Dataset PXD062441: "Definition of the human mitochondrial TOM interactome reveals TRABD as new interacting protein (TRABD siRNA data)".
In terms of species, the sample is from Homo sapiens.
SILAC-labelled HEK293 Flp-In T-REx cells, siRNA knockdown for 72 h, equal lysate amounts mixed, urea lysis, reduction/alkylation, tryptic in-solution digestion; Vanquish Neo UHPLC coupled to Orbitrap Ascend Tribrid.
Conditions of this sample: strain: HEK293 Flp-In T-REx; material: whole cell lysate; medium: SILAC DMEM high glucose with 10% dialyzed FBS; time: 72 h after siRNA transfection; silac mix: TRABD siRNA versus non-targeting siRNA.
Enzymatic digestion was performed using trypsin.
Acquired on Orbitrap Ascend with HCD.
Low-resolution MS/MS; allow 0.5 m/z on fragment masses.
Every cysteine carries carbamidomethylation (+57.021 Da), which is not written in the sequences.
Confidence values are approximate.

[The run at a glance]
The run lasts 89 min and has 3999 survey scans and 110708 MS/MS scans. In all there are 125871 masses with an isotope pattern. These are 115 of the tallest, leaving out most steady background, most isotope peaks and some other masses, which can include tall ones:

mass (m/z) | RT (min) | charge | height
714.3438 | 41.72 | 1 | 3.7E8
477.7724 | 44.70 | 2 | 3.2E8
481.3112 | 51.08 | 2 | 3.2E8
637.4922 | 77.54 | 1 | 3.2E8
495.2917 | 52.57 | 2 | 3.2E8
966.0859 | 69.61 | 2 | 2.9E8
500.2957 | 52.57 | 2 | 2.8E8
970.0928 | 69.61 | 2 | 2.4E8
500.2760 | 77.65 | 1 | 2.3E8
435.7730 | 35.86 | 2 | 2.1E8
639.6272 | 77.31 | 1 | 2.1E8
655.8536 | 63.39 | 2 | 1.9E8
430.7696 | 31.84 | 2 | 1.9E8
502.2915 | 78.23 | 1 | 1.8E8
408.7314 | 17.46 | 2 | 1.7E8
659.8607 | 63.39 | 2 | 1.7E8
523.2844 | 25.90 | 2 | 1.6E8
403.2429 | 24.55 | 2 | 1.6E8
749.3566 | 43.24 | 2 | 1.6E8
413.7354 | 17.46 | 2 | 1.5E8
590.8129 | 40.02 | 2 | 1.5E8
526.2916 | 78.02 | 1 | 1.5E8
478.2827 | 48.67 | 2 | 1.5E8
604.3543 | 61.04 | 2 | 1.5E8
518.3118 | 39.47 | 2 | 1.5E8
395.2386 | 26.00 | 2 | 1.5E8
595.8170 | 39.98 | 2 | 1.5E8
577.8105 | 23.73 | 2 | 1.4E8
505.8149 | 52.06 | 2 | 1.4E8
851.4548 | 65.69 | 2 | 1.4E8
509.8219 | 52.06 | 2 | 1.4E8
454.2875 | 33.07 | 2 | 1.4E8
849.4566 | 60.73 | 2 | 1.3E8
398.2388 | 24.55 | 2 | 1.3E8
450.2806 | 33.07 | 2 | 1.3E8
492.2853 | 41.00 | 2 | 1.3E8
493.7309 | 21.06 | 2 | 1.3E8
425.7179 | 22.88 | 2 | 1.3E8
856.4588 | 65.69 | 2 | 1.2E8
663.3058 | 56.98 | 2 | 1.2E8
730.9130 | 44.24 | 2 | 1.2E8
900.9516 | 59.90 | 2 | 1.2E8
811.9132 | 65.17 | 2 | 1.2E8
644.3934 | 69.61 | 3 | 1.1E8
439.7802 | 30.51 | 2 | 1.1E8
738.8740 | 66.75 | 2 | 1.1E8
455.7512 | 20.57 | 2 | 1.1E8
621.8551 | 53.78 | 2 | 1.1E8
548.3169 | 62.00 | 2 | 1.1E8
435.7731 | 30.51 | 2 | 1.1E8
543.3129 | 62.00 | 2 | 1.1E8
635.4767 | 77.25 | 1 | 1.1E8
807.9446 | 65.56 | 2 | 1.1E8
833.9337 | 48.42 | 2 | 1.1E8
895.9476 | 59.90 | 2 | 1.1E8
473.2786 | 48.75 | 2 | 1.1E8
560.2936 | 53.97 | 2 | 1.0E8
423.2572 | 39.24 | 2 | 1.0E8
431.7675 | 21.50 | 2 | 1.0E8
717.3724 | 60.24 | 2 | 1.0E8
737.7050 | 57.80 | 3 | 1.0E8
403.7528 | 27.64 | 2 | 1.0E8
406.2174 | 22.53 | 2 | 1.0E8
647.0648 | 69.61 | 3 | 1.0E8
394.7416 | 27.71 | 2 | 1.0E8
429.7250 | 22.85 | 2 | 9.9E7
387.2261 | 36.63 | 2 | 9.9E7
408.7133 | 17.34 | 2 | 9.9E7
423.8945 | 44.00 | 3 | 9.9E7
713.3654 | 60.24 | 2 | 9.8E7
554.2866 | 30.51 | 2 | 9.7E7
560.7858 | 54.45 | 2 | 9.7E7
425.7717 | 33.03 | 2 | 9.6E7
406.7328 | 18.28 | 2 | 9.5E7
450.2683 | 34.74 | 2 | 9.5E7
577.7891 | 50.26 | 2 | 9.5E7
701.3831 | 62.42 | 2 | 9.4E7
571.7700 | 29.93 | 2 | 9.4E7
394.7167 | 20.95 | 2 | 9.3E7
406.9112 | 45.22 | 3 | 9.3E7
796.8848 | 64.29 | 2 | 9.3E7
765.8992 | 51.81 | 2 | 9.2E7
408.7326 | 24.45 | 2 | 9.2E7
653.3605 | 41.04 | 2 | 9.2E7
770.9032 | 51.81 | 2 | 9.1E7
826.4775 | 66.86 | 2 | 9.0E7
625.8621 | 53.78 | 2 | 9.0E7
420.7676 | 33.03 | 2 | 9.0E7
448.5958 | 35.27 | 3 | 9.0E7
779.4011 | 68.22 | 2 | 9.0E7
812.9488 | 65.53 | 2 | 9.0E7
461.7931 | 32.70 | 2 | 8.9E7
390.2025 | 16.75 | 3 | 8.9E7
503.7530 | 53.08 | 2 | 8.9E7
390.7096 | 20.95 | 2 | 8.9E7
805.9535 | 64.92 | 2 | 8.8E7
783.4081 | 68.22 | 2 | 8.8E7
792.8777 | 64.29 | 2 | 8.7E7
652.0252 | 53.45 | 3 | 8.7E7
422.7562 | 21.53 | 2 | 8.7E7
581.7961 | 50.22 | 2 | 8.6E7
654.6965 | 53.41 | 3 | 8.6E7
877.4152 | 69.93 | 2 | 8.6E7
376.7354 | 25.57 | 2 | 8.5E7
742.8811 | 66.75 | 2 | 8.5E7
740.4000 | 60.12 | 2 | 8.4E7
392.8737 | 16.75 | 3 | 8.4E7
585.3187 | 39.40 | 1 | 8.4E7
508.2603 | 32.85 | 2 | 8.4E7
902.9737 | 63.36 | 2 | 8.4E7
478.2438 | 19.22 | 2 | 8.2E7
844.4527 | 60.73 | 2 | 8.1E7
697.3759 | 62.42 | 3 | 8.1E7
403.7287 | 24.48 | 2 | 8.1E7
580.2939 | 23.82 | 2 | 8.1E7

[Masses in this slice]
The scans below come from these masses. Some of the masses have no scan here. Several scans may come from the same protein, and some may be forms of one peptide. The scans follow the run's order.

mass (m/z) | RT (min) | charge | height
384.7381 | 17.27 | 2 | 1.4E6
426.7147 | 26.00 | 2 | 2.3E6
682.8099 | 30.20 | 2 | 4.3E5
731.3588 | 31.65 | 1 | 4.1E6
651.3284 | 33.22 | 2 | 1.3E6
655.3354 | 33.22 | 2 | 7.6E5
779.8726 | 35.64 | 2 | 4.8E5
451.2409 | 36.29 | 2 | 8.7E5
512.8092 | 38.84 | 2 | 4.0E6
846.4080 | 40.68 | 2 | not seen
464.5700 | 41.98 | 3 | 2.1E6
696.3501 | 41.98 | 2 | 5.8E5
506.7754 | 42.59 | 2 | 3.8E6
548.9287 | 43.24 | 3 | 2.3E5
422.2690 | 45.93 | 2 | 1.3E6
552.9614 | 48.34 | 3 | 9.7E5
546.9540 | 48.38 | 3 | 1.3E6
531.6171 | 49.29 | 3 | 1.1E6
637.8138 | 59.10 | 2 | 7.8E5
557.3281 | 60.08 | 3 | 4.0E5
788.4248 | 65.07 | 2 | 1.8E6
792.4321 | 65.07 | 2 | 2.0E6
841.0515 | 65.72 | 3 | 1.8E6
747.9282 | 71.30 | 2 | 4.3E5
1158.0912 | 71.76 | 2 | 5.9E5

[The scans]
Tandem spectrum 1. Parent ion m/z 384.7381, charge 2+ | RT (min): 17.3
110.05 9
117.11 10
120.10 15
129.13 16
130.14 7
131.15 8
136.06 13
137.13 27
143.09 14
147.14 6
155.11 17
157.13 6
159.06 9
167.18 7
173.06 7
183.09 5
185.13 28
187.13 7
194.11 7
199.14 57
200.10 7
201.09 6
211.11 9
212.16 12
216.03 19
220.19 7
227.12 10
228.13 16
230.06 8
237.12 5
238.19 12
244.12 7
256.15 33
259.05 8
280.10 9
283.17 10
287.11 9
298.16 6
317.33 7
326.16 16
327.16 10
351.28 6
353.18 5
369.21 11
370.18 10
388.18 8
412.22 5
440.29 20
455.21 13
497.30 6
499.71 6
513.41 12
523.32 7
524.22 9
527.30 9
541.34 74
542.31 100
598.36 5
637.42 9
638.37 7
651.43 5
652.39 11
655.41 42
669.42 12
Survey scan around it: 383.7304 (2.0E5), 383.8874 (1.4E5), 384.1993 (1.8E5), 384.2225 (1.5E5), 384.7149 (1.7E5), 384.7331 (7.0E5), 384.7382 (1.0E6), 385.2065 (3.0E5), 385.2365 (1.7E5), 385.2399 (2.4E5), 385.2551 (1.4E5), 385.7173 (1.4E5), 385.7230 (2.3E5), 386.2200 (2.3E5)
Annotation: y1-H2O 137.13 | y1 155.11 | a2 199.14 | b2 227.12 | y5++ 228.13 | y2-H2O 238.19 | y2 256.15 | y3 327.16 | y5 455.21 | b6 513.41 | y6 542.31 | y7 655.41
Peptide call: LLSAGATK(+8)
Probability correct: 99%

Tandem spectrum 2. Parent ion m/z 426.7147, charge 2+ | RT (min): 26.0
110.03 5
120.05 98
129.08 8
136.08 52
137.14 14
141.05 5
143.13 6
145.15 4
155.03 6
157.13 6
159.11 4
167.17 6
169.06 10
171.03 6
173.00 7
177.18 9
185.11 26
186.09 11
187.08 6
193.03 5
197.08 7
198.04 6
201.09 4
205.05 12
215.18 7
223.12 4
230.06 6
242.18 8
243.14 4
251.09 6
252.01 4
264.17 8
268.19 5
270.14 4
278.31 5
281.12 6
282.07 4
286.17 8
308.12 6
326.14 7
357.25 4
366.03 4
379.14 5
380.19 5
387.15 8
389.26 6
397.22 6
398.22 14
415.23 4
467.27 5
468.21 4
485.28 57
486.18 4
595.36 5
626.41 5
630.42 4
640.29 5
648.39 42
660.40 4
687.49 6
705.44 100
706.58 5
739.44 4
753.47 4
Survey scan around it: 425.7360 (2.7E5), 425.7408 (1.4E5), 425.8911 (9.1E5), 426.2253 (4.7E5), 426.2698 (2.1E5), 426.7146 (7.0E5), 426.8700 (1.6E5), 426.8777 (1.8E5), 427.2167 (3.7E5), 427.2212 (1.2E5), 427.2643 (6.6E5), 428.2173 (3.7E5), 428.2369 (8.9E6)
Annotation: immonium Y 136.08 | a2 177.18 | y1 185.11 | b2 205.05 | y2-H2O 281.12 | y3-H2O 380.19 | y3 398.22 | y4-H2O 467.27 | y4 485.28 | y4 isotope 486.18 | y5-H2O 630.42 | y5 648.39 | y6 705.44 | y6 isotope 706.58
Peptide call: FGYSVNR(+10)
Probability correct: 99%

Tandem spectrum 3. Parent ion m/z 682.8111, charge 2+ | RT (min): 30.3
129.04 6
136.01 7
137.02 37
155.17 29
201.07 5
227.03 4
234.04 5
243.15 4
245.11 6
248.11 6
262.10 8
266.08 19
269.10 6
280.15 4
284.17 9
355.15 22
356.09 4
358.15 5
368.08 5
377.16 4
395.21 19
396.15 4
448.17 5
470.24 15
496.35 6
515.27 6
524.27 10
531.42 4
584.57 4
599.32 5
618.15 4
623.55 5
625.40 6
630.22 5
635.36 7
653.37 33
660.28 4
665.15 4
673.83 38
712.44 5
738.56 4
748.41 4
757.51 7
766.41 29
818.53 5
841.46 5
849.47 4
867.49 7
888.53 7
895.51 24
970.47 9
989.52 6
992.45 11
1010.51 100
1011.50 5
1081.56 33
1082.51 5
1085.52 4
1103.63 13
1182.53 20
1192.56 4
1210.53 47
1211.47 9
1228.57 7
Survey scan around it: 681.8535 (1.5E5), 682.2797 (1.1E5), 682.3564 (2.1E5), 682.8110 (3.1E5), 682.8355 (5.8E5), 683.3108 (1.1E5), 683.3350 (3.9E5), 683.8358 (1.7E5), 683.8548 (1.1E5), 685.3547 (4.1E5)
Annotation: y1-H2O 137.02 | y1 155.17 | a2 234.04 | b2-NH3 245.11 | b2 262.10 | y2 269.10 | b3-H2O 358.15 | y4 515.27 | y5-H2O 625.40 | p-H2O++ 673.83 | y6 757.51 | y7 888.53 | y8 989.52 | y9-H2O 1085.52 | y9 1103.63 | a10 1182.53 | b10-H2O 1192.56 | b10 1210.53 | b10 isotope 1211.47
Peptide call: TCNTMNQFVNK(+8)
Probability correct: 99%

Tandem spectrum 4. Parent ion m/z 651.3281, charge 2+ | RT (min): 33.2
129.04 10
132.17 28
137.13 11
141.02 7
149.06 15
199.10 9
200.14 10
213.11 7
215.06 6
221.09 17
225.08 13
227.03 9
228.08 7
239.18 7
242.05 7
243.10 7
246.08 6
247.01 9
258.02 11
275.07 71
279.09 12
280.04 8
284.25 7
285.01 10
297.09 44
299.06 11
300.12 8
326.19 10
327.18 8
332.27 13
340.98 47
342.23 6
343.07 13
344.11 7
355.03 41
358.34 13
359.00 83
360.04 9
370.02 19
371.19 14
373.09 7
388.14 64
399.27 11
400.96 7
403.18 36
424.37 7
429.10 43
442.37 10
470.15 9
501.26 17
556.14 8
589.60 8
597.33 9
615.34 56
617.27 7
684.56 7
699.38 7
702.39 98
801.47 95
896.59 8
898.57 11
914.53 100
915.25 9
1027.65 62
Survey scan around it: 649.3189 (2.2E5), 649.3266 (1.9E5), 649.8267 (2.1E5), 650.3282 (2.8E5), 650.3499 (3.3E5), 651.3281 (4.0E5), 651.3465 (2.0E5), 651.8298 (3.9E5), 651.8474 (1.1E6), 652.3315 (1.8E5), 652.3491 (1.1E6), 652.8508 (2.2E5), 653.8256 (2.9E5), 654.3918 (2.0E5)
Annotation: y1-H2O 129.04 | y2-H2O 200.14 | a2 247.01 | b2-NH3 258.02 | b2 275.07 | y4 332.27 | b3 388.14 | y5 403.18 | b4 501.26 | y7-H2O 597.33 | y7 615.34 | y8 702.39 | y9 801.47 | y10-H2O 896.59 | y10 914.53 | y11 1027.65
Peptide call: NCIIVSPDAGGAK
Probability correct: 99%

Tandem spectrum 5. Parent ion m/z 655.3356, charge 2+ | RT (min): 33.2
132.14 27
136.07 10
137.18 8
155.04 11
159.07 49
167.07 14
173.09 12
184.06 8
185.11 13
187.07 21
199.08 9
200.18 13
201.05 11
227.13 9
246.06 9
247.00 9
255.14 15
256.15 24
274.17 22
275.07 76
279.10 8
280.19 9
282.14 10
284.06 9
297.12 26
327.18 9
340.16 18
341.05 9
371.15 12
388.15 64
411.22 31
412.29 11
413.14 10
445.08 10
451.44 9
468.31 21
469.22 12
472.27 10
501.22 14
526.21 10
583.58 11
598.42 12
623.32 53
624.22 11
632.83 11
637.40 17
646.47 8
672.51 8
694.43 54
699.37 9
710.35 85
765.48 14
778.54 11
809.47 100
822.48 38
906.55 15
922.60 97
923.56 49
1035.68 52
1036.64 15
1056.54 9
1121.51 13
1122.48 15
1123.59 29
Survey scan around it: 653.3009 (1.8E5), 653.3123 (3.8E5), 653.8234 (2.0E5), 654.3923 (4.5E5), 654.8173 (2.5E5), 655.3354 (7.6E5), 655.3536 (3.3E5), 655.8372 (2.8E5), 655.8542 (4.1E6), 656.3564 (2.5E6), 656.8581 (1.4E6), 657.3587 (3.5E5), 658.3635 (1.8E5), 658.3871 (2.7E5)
Against scan 4, this peptide measures about 8.02 Da heavier. Shared peaks include that scan's b2, b3 and b4. Moved by the same mass: that scan's y4 to 340.16, y5 to 411.22, y7 to 623.32, y8 to 710.35, y9 to 809.47.
Annotation: y1 155.04 | b2 275.07 | y4 340.16 | b3-NH3 371.15 | b3 388.15 | y5 411.22 | y5 isotope 412.29 | b4 501.22 | y6 526.21 | y12++ 598.42 | y7 623.32 | y7 isotope 624.22 | p-H2O++ 646.47 | y8 710.35 | y9 809.47 | y10 922.60 | y10 isotope 923.56 | y11 1035.68 | y11 isotope 1036.64 | a11 1056.54
Peptide call: NCIIVSPDAGGAK(+8)
Probability correct: 99%

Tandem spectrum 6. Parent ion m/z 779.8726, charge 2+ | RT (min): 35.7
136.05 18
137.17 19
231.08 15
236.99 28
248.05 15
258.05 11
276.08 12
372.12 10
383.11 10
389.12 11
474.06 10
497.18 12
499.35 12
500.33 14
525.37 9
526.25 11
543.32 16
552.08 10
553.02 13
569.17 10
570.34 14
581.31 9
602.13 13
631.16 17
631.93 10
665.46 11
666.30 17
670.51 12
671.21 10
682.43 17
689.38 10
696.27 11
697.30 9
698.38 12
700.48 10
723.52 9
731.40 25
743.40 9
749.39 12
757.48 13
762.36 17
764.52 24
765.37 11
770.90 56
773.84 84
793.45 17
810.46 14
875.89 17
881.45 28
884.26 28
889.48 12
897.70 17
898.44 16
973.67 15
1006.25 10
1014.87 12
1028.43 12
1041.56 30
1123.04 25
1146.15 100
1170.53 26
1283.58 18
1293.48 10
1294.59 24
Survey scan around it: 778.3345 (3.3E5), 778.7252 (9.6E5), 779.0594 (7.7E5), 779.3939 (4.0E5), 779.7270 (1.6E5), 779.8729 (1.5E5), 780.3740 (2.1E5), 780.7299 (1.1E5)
Annotation: y1-H2O 137.17 | a2 248.05 | b2-H2O 258.05 | b2 276.08 | b3-NH3 372.12 | y3 383.11 | b3 389.12 | b4-H2O 500.33 | y6 682.43 | b6-H2O 731.40 | b6 749.39 | p-H2O++ 770.90 | y7 810.46 | y8 881.45 | y9 1041.56 | y10 1170.53 | y11 1283.58
Peptide call: QFLECAQNQGDIK(+8)
Probability correct: 99%

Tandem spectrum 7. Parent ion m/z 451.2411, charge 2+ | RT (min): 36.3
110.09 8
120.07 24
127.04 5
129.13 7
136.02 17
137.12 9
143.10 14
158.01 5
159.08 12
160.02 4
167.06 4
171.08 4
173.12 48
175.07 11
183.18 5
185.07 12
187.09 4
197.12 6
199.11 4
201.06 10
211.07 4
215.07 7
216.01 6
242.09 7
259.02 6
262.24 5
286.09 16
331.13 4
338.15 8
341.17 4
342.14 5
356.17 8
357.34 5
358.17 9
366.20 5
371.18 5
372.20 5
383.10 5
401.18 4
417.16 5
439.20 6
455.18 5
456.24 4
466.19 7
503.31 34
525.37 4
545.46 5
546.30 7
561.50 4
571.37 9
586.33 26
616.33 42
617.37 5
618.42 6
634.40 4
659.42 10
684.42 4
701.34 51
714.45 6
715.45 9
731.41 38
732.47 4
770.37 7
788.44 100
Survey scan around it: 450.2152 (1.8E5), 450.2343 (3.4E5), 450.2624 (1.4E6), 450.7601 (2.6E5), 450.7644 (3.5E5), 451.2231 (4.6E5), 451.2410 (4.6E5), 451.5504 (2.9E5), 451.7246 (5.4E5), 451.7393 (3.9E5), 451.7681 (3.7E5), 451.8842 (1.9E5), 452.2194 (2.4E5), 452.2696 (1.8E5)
Annotation: immonium F 120.07 | a2 143.10 | y1-H2O 167.06 | b2 171.08 | y1 185.07 | y2 242.09 | b3 286.09 | y3-H2O 338.15 | y3 356.17 | y6++ 366.20 | a4 371.18 | y4 503.31 | b5 546.30 | y5 616.33 | y5 isotope 617.37 | y6 731.41 | y6 isotope 732.47 | y7-H2O 770.37 | y7 788.44
Peptide call: IGDLFNGR(+10)
Probability correct: 99%

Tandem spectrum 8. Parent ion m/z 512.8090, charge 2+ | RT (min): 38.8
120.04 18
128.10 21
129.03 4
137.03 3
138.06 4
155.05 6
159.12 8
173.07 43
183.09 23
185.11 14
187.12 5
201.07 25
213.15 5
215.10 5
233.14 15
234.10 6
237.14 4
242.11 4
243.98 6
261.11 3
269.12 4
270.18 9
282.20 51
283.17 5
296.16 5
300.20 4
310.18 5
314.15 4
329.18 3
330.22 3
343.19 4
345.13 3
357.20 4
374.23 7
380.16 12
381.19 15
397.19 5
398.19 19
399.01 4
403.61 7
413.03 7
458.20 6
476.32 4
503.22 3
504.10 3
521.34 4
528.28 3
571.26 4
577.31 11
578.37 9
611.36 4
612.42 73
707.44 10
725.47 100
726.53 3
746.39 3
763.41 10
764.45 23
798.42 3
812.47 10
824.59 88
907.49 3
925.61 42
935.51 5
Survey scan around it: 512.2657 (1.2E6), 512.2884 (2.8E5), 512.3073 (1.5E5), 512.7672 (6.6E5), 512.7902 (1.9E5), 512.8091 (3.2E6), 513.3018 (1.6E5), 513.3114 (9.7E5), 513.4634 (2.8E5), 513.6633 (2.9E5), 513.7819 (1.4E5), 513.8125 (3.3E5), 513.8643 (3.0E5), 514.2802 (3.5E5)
Annotation: y1-NH3 138.06 | y1 155.05 | a2 173.07 | b2-H2O 183.09 | b2 201.07 | y2 270.18 | b3-H2O 282.20 | b3 300.20 | y3-H2O 380.16 | y3-NH3 381.19 | y3 398.19 | y3 isotope 399.01 | y5 612.42 | y6-H2O 707.44 | y6 725.47 | y6 isotope 726.53 | y7 824.59 | y8-H2O 907.49 | y8 925.61
Peptide call: VTVLTLQDK(+8)
Probability correct: 99%

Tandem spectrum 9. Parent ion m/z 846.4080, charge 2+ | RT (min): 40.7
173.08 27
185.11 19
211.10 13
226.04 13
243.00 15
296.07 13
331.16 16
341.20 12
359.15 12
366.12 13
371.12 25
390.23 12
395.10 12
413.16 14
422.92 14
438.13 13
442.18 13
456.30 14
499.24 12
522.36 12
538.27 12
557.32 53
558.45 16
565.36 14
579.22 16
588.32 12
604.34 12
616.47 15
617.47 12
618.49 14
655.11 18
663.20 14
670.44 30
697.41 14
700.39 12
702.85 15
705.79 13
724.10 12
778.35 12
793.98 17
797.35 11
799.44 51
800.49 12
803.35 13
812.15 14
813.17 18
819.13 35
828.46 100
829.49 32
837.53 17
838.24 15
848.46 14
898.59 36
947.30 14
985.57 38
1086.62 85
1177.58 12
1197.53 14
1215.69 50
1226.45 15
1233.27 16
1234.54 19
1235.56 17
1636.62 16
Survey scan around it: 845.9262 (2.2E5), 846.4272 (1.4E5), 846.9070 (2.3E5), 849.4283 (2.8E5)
Annotation: y1 185.11 | b3-H2O 331.16 | y3 371.12 | y5 557.32 | y5 isotope 558.45 | b5-H2O 588.32 | y6 670.44 | y7 799.44 | y7 isotope 800.49 | p-H2O++ 837.53 | y8 898.59 | y9 985.57 | y10 1086.62 | y11 1215.69
Peptide call: FSNQETSVEIGESVR(+10)
Probability correct: 99%

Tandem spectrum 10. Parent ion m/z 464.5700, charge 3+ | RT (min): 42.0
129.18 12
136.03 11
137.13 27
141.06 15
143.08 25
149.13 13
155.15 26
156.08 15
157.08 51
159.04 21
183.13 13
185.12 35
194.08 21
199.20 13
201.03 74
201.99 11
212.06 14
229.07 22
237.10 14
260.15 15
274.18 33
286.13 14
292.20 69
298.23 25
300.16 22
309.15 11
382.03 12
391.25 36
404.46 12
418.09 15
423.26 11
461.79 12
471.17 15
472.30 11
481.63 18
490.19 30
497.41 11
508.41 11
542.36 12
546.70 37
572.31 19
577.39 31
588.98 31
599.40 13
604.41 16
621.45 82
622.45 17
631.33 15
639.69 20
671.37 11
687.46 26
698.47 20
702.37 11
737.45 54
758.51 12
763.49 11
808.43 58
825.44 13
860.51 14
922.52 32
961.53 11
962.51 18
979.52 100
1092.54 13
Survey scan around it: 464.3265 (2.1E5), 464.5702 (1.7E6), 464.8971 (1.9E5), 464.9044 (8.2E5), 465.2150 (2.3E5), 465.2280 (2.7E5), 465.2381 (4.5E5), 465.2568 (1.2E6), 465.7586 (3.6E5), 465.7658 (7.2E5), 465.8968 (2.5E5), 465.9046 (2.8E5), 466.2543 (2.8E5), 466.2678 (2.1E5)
Annotation: y1-H2O 137.13 | y1 155.15 | a2 157.08 | immonium W 159.04 | b2 185.12 | y2-H2O 274.18 | y2 292.20 | b3 300.16 | y3 391.25 | y7++ 461.79 | y8++ 490.19 | y9++ 546.70 | y4 577.39 | y10++ 604.41 | y11++ 639.69 | y5 737.45 | y6 808.43 | y7 922.52 | y8-NH3 962.51 | y8 979.52 | y9 1092.54
Peptide call: IADLGNACWVHK(+8)
Probability correct: 99%

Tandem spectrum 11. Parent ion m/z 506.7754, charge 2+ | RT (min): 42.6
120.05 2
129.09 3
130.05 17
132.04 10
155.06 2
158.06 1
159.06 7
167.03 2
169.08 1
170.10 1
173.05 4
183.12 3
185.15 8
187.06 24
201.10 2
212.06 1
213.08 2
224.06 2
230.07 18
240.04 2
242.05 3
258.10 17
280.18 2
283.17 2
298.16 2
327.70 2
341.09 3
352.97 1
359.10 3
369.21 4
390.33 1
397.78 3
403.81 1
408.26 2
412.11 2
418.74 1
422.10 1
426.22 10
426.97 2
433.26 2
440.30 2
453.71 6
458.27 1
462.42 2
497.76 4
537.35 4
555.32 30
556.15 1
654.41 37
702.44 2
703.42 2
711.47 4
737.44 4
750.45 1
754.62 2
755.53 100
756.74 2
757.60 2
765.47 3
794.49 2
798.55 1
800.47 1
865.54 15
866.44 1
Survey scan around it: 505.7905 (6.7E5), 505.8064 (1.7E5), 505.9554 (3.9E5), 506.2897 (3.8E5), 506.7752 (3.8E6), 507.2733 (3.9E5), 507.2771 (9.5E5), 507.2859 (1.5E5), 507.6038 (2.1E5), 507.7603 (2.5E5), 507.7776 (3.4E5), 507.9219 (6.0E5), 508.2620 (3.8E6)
Annotation: immonium W 159.06 | y1 185.15 | a2 230.07 | b2 258.10 | y2 298.16 | b3-H2O 341.09 | b3 359.10 | y3 426.22 | b4-H2O 440.30 | p-H2O++ 497.76 | y4-H2O 537.35 | y4 555.32 | y4 isotope 556.15 | y5 654.41 | y6-H2O 737.44 | y6 755.53
Peptide call: AWTVEQLR(+10)
Probability correct: 99%

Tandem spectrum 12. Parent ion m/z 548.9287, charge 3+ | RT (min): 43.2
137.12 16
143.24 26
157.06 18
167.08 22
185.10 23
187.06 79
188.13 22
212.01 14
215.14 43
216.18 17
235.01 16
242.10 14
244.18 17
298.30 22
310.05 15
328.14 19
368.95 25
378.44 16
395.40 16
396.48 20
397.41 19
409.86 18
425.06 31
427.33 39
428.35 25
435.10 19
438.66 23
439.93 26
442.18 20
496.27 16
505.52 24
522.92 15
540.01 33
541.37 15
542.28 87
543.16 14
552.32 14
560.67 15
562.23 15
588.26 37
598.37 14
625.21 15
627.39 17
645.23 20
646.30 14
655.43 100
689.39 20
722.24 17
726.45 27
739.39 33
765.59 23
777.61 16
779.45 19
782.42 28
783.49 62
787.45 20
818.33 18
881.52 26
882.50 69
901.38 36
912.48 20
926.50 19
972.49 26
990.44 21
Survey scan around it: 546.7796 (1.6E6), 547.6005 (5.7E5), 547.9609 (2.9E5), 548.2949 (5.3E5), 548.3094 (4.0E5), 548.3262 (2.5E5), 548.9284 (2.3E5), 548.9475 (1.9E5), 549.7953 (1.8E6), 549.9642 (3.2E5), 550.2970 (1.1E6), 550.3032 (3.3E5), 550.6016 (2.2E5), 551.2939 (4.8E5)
Annotation: y1 185.10 | y2 298.30 | b7++ 409.86 | b4 425.06 | y3 427.33 | y4 542.28 | y4 isotope 543.16 | b10++ 552.32 | b5 588.26 | y5 655.43 | b6 689.39 | y6 726.45 | y13++ 779.45 | b7 818.33 | b8-H2O 901.38 | b9 990.44
Peptide call: SAEHYTETALDEIR(+10)
Probability correct: 99%

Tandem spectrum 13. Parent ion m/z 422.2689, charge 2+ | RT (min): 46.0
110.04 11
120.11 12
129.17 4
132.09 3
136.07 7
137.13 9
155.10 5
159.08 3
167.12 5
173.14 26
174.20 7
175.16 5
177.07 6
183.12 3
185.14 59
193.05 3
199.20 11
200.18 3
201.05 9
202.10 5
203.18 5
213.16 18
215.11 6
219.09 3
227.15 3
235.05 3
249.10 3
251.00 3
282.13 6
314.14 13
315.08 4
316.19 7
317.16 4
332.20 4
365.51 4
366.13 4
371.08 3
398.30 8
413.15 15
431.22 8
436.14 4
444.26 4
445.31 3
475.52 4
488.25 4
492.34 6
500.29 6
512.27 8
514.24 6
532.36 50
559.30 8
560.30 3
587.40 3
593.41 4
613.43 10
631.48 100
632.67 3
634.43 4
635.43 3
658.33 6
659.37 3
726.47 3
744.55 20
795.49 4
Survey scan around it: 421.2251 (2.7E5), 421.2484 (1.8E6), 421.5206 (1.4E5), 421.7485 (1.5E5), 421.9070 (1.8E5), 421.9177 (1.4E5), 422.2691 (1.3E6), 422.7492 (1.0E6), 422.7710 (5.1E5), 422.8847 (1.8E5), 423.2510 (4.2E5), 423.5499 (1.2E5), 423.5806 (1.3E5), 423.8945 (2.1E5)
Annotation: immonium F 120.11 | y1-H2O 167.12 | y1 or a2 185.14 | b2 213.16 | y2-H2O 314.14 | y2 332.20 | y3 431.22 | b5 512.27 | y4-H2O 514.24 | y4 532.36 | y5-H2O 613.43 | y5 631.48 | y5 isotope 632.67 | y6-H2O 726.47 | y6 744.55
Peptide call: VLVTVFR(+10)
Probability correct: 99%

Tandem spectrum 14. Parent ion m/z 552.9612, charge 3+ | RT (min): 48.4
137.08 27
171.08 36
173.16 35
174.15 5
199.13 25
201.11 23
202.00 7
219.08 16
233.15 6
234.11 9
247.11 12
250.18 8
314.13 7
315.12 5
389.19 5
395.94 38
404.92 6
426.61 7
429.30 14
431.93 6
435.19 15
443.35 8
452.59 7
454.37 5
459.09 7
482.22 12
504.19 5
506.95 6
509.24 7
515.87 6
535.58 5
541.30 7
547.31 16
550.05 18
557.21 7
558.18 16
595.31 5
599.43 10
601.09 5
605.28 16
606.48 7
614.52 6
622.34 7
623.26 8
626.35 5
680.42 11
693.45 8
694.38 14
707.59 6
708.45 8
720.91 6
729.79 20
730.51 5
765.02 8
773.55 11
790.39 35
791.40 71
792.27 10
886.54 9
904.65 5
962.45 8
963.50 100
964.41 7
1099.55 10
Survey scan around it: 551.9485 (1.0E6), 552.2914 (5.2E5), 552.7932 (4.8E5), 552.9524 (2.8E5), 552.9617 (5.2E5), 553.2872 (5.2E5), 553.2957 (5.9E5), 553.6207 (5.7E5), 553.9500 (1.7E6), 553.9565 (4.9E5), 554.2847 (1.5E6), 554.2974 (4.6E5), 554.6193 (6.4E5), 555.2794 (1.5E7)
Annotation: a2 171.08 | y2++ 173.16 | b2 199.13 | b7++ 395.94 | y7++ 482.22 | p-H2O+++ 547.31 | y8++ 550.05 | b5 558.18 | y4 605.28 | y4 isotope 606.48 | y10++ 680.42 | b6 694.38 | y11++ 729.79 | b7-H2O 773.55 | b7 791.40 | b7 isotope 792.27 | y7 963.50 | y7 isotope 964.41 | y8 1099.55
Peptide call: VVVFIK(+8)PTCPYCR(+10)
Probability correct: 99%

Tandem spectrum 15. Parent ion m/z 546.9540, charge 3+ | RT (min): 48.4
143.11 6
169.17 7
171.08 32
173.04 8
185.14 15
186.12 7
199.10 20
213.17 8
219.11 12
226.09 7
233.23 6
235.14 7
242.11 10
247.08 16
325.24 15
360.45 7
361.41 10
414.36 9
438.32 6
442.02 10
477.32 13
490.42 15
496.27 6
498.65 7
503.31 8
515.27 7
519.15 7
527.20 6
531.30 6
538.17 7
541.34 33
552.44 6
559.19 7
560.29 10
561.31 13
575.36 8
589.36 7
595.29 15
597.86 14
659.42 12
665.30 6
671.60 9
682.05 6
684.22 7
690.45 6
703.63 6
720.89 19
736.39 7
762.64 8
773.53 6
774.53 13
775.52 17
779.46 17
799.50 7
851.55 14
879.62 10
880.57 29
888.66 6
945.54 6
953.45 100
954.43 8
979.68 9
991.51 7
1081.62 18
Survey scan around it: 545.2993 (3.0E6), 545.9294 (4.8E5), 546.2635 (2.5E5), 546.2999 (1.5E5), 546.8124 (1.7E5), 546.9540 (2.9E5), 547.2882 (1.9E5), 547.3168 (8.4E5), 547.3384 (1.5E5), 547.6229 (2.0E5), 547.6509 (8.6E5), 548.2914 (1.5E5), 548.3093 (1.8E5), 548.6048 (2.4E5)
Relative to scan 14, the neutral mass is about 18.02 Da lighter. The peaks in common include that scan's b2. Shifted by that mass, divided by the ion's charge: scan 14's y8 to 1081.62, y10++ to 671.60, y11++ to 720.89.
Annotation: a2 171.08 | b2 199.10 | y8+++ 361.41 | y7++ 477.32 | y4 595.29 | y9++ 597.86 | y10++ 671.60 | y11++ 720.89 | y7 953.45 | y7 isotope 954.43 | y8 1081.62
Peptide call: VVVFIKPTCPYCR
Probability correct: 99%

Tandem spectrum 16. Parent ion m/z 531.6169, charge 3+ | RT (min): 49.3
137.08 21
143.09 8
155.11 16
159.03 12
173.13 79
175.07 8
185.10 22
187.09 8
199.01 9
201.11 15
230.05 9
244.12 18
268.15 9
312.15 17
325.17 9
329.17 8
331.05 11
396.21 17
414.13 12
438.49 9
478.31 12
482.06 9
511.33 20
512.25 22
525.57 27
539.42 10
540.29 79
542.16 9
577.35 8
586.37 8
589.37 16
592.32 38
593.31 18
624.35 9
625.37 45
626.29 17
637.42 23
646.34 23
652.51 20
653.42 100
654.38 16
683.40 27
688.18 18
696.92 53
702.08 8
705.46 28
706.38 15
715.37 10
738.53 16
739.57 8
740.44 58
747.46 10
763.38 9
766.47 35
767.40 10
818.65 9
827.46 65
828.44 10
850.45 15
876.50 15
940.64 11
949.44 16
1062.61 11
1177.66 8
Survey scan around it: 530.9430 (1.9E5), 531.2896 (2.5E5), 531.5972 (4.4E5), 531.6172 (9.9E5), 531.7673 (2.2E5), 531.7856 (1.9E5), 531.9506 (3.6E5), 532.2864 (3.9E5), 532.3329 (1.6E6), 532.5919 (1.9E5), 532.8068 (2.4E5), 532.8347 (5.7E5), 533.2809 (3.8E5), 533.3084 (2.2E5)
Annotation: a2 159.03 | y1 175.07 | b2 187.09 | b4 331.05 | b6 542.16 | b12++ 589.37 | b7-H2O 625.37 | b7-H2O isotope 626.29 | y7 740.44 | b12 1177.66
Peptide call: EGSGNPTPLINPLAGR
Probability correct: 65%
Next best: DGRTPRPQDAPARR 15%

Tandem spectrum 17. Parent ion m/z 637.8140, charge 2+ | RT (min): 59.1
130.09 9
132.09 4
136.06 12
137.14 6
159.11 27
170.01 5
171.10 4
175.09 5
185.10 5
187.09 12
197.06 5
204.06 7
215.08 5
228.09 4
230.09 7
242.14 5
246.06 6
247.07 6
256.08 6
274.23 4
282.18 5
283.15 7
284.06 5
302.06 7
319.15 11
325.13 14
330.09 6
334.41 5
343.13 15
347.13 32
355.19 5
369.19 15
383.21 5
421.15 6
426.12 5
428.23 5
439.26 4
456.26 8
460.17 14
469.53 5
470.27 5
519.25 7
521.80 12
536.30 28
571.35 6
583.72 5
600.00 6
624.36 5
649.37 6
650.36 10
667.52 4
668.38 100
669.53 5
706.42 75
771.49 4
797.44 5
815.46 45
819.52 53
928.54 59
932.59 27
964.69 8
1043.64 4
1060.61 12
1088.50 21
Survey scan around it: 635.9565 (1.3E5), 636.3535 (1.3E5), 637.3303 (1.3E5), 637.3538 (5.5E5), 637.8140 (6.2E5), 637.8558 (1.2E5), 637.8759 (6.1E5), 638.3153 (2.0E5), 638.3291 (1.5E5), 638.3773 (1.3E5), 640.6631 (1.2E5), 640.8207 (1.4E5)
Annotation: y1 185.10 | y2 282.18 | a2 319.15 | b2 347.13 | y3 383.21 | b3 460.17 | y4 470.27 | y5 571.35 | y6-H2O 650.36 | y6 668.38 | y6 isotope 669.53 | y7-H2O 797.44 | y7 815.46 | y8 928.54 | y9 1088.50
Peptide call: WCLFPTSTPR(+10)
Probability correct: 99%

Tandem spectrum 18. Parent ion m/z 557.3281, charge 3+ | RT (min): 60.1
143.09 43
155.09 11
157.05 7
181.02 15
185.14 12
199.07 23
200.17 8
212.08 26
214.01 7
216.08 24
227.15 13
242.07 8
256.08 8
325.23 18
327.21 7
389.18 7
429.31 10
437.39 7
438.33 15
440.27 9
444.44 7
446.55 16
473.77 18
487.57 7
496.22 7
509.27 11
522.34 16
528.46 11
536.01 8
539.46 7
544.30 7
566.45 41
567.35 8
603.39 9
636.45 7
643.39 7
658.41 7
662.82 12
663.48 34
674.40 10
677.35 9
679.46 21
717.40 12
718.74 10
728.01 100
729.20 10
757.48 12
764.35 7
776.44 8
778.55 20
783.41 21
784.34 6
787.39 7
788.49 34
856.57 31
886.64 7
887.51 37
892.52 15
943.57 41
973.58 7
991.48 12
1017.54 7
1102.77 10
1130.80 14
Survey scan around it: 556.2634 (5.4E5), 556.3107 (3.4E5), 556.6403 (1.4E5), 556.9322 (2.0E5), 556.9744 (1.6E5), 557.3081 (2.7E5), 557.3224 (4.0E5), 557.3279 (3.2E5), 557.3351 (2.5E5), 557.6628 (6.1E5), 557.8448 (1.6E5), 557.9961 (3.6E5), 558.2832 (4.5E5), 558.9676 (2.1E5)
Annotation: y1 155.09 | b2-NH3 199.07 | y2 212.08 | b2 216.08 | y3 325.23 | b3-H2O 327.21 | y4 438.33 | b8++ 446.55 | b9++ 496.22 | y5 509.27 | y15+++ 528.46 | y6 566.45 | y6 isotope 567.35 | y13++ 663.48 | y7 679.46 | y14++ 728.01 | b7 764.35 | y8 778.55 | b8 892.52 | b9-H2O 973.58 | b9 991.48 | y11 1102.77
Peptide call: SQEGR(+10)PVQVIGALIGK(+8)
Probability correct: 99%

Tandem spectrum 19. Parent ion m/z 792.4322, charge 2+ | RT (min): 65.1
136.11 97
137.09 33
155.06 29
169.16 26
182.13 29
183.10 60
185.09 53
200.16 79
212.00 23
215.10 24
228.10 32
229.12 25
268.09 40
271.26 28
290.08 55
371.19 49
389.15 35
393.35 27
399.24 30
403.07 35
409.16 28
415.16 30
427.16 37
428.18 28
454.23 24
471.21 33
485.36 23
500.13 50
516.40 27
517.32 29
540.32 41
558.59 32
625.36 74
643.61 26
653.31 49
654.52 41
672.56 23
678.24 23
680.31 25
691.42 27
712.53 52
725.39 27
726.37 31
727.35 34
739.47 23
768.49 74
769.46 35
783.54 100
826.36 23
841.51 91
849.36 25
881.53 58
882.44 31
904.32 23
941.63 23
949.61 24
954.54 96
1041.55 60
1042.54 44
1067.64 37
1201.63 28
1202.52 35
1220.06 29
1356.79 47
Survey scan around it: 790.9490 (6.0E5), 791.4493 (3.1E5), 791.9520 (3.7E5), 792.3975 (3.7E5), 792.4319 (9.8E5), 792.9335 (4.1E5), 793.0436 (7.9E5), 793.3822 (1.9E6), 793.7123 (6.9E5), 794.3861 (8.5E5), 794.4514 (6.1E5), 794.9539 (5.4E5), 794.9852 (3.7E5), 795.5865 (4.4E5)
Annotation: y1 155.06 | a2 200.16 | b2 228.10 | y2 268.09 | b3-NH3 371.19 | y3 415.16 | b4-NH3 500.13 | b4 517.32 | y5 625.36 | y6 712.53 | b6-H2O 725.39 | p-H2O++ 783.54 | y7 841.51 | y8 954.54 | y9 1067.64 | y11 1356.79
Peptide call: QVCEIIESPLFLK(+8)
Probability correct: 99%

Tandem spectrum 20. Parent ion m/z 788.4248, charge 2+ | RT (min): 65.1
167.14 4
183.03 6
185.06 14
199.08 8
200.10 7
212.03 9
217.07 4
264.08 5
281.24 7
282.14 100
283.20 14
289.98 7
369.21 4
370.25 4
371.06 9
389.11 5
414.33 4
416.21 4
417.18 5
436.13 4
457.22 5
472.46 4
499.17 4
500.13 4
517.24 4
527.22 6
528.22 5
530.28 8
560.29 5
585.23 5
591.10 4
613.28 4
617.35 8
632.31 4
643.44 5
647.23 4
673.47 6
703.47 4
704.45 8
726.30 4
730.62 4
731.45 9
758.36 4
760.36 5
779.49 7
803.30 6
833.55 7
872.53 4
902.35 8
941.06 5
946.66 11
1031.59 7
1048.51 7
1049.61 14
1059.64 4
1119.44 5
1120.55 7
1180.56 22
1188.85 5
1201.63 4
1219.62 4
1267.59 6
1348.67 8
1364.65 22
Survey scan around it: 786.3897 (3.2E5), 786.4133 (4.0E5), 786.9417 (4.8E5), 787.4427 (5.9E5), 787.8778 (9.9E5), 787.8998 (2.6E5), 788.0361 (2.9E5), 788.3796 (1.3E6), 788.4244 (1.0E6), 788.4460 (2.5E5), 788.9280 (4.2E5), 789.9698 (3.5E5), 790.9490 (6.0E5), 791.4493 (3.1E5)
Compared with scan 19, this peptide measures about 8.01 Da lighter. Shared peaks include scan 19's b4. Moved by the same mass: scan 19's y5 to 617.35, y6 to 704.45, y7 to 833.55, y8 to 946.66, y9 to 1059.64.
Annotation: b3-NH3 371.06 | b4-H2O 499.17 | b4-NH3 500.13 | b4 517.24 | y9++ 530.28 | b5-NH3 613.28 | y5 617.35 | y6 704.45 | b6-NH3 726.30 | p-H2O++ 779.49 | y7 833.55 | b7 872.53 | y8 946.66 | y9 1059.64 | y10 1188.85 | y11 1348.67
Peptide call: QVCEIIESPLFLK
Probability correct: 99%

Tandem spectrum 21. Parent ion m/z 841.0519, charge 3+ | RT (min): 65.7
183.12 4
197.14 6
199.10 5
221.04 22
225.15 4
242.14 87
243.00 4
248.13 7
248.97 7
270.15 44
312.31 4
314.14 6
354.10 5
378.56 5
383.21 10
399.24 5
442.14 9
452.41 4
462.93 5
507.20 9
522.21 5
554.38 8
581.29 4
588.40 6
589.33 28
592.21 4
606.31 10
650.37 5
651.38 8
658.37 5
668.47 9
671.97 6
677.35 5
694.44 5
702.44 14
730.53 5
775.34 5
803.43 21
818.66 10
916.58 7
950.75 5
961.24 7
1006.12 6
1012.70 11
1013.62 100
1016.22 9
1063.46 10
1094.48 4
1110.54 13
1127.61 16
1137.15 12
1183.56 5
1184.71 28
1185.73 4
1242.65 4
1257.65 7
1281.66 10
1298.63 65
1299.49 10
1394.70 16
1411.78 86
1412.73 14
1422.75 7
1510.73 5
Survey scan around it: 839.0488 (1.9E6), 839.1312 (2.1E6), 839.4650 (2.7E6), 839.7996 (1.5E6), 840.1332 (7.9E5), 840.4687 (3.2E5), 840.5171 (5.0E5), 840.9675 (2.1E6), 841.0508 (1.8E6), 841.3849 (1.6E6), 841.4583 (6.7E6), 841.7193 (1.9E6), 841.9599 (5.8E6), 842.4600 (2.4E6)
Annotation: a2 221.04 | b2 248.97 | y4 522.21 | y6 694.44 | y14++ 818.66 | y16++ 950.75 | y17-H2O++ 1006.12 | y18++ 1063.46 | y10 1110.54 | y19++ 1137.15 | y11 1257.65 | b11-NH3 1394.70 | b11 1411.78 | b11 isotope 1412.73
Peptide call: TFFPEYTHQLFGDDETAFGYK(+8)
Probability correct: 60%

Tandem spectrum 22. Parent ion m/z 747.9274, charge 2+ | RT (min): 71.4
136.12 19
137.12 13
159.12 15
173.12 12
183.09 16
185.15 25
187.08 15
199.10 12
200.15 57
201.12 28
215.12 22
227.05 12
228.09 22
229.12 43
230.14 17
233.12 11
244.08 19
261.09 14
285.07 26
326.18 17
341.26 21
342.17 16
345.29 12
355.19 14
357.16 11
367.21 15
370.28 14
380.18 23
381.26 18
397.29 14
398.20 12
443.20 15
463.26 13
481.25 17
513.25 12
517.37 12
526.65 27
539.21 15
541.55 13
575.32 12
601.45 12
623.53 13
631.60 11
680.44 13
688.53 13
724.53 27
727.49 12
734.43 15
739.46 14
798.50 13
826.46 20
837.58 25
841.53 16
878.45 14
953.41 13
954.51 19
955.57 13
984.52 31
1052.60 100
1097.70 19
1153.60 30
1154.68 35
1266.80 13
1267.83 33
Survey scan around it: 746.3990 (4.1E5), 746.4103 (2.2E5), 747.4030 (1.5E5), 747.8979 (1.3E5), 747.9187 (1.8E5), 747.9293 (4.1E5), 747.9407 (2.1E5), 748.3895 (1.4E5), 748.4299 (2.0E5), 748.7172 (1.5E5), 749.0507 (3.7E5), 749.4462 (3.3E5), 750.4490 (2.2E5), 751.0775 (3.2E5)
Annotation: b2 229.12 | y3 355.19 | y7++ 370.28 | b4 443.20 | y5 513.25 | y7 739.46 | y8 826.46 | y10 1052.60 | y11 1153.60 | y12 1266.80
Peptide call: VEITPESILSALSK(+8)
Probability correct: 99%

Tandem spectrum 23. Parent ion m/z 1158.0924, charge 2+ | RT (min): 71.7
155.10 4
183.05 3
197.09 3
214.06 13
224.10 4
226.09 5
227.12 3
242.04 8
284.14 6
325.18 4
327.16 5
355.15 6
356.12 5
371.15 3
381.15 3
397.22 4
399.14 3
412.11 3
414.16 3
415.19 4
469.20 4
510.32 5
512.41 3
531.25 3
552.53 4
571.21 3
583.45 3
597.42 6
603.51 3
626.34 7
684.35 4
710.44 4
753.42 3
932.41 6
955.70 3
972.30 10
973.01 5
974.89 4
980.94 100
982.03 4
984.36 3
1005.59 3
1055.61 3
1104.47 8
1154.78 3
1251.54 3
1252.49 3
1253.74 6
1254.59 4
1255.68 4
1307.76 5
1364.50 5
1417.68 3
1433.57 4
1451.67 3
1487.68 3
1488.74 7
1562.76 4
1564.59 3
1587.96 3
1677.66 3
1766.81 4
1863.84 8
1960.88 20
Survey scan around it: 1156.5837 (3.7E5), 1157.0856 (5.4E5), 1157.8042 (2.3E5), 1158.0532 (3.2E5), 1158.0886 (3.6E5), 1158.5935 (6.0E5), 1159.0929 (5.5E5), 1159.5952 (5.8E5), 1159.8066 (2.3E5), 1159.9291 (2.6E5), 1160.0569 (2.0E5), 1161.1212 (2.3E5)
Annotation: y1 155.10 | a2 214.06 | b2-H2O 224.10 | b2 242.04 | y2 284.14 | a3 327.16 | b3 355.15 | y3 397.22 | y4 510.32 | b5-H2O 531.25 | y5 597.42 | y6 710.44 | b7 753.42 | y16++ 932.41 | y17++ 980.94 | y13 1562.76 | y15 1766.81 | y16 1863.84 | y17 1960.88
Peptide call: QIIPPGFCTNTNDFLSLLEK(+8)
Probability correct: 99%

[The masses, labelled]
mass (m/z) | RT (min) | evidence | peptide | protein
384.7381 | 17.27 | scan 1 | LLSAGATK(+8) | PRPS2
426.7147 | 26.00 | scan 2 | FGYSVNR(+10) | NOP16
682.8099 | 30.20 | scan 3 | TCNTMNQFVNK(+8) | COPS6
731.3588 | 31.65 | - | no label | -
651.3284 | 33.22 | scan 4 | NCIIVSPDAGGAK | PRPS2 (or a close relative)
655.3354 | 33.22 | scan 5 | NCIIVSPDAGGAK(+8) | PRPS2 (or a close relative)
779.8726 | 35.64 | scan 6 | QFLECAQNQGDIK(+8) | CHCHD2 (or a close relative)
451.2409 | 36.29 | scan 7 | IGDLFNGR(+10) | SRPK1 (or a close relative)
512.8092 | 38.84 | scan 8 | VTVLTLQDK(+8) | UBA2
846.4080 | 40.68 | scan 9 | FSNQETSVEIGESVR(+10) | PRPS2
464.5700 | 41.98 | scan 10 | IADLGNACWVHK(+8) | SRPK1 (or a close relative)
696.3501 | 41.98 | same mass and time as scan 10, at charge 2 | IADLGNACWVHK(+8) | SRPK1 (or a close relative)
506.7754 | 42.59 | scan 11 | AWTVEQLR(+10) | FKBP3
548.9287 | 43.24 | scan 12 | SAEHYTETALDEIR(+10) | SRPK1
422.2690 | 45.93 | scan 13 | VLVTVFR(+10) | ELP1
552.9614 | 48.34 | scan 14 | VVVFIK(+8)PTCPYCR(+10) | GLRX
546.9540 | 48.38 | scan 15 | VVVFIKPTCPYCR | GLRX
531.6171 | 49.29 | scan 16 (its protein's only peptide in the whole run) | EGSGNPTPLINPLAGR (uncertain) | CNOT2, if the peptide is right (rests on one peptide)
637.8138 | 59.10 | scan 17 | WCLFPTSTPR(+10) | JMJD6
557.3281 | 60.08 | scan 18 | SQEGR(+10)PVQVIGALIGK(+8) | COPS6
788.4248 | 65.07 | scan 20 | QVCEIIESPLFLK | COPS6
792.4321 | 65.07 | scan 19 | QVCEIIESPLFLK(+8) | COPS6
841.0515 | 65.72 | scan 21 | TFFPEYTHQLFGDDETAFGYK(+8) (uncertain) | HAT1, if the peptide is right
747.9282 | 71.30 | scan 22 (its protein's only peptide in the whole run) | VEITPESILSALSK(+8) | RPRD2 (rests on one peptide)
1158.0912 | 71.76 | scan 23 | QIIPPGFCTNTNDFLSLLEK(+8) | HAT1

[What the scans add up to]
- Scans 1, 4, 5 and 9: 3 peptides of Ribose-phosphate pyrophosphokinase 2 (PRPS2, P11908). These scans cover residues 35-49, 164-176 and 236-243 of its 318 residues. 1 of the peptides could also come from a close relative.
- Scans 3, 18, 19 and 20: 3 peptides of COP9 signalosome complex subunit 6 (COPS6, Q7L5N1). These scans cover residues 60-75, 141-153 and 298-308 of its 327 residues.
- Scans 7, 10 and 12: 3 peptides of SRSF protein kinase 1 (SRPK1, Q96SB4). These scans cover residues 72-79, 113-126 and 495-506 of its 655 residues. 2 of the peptides could also come from a close relative.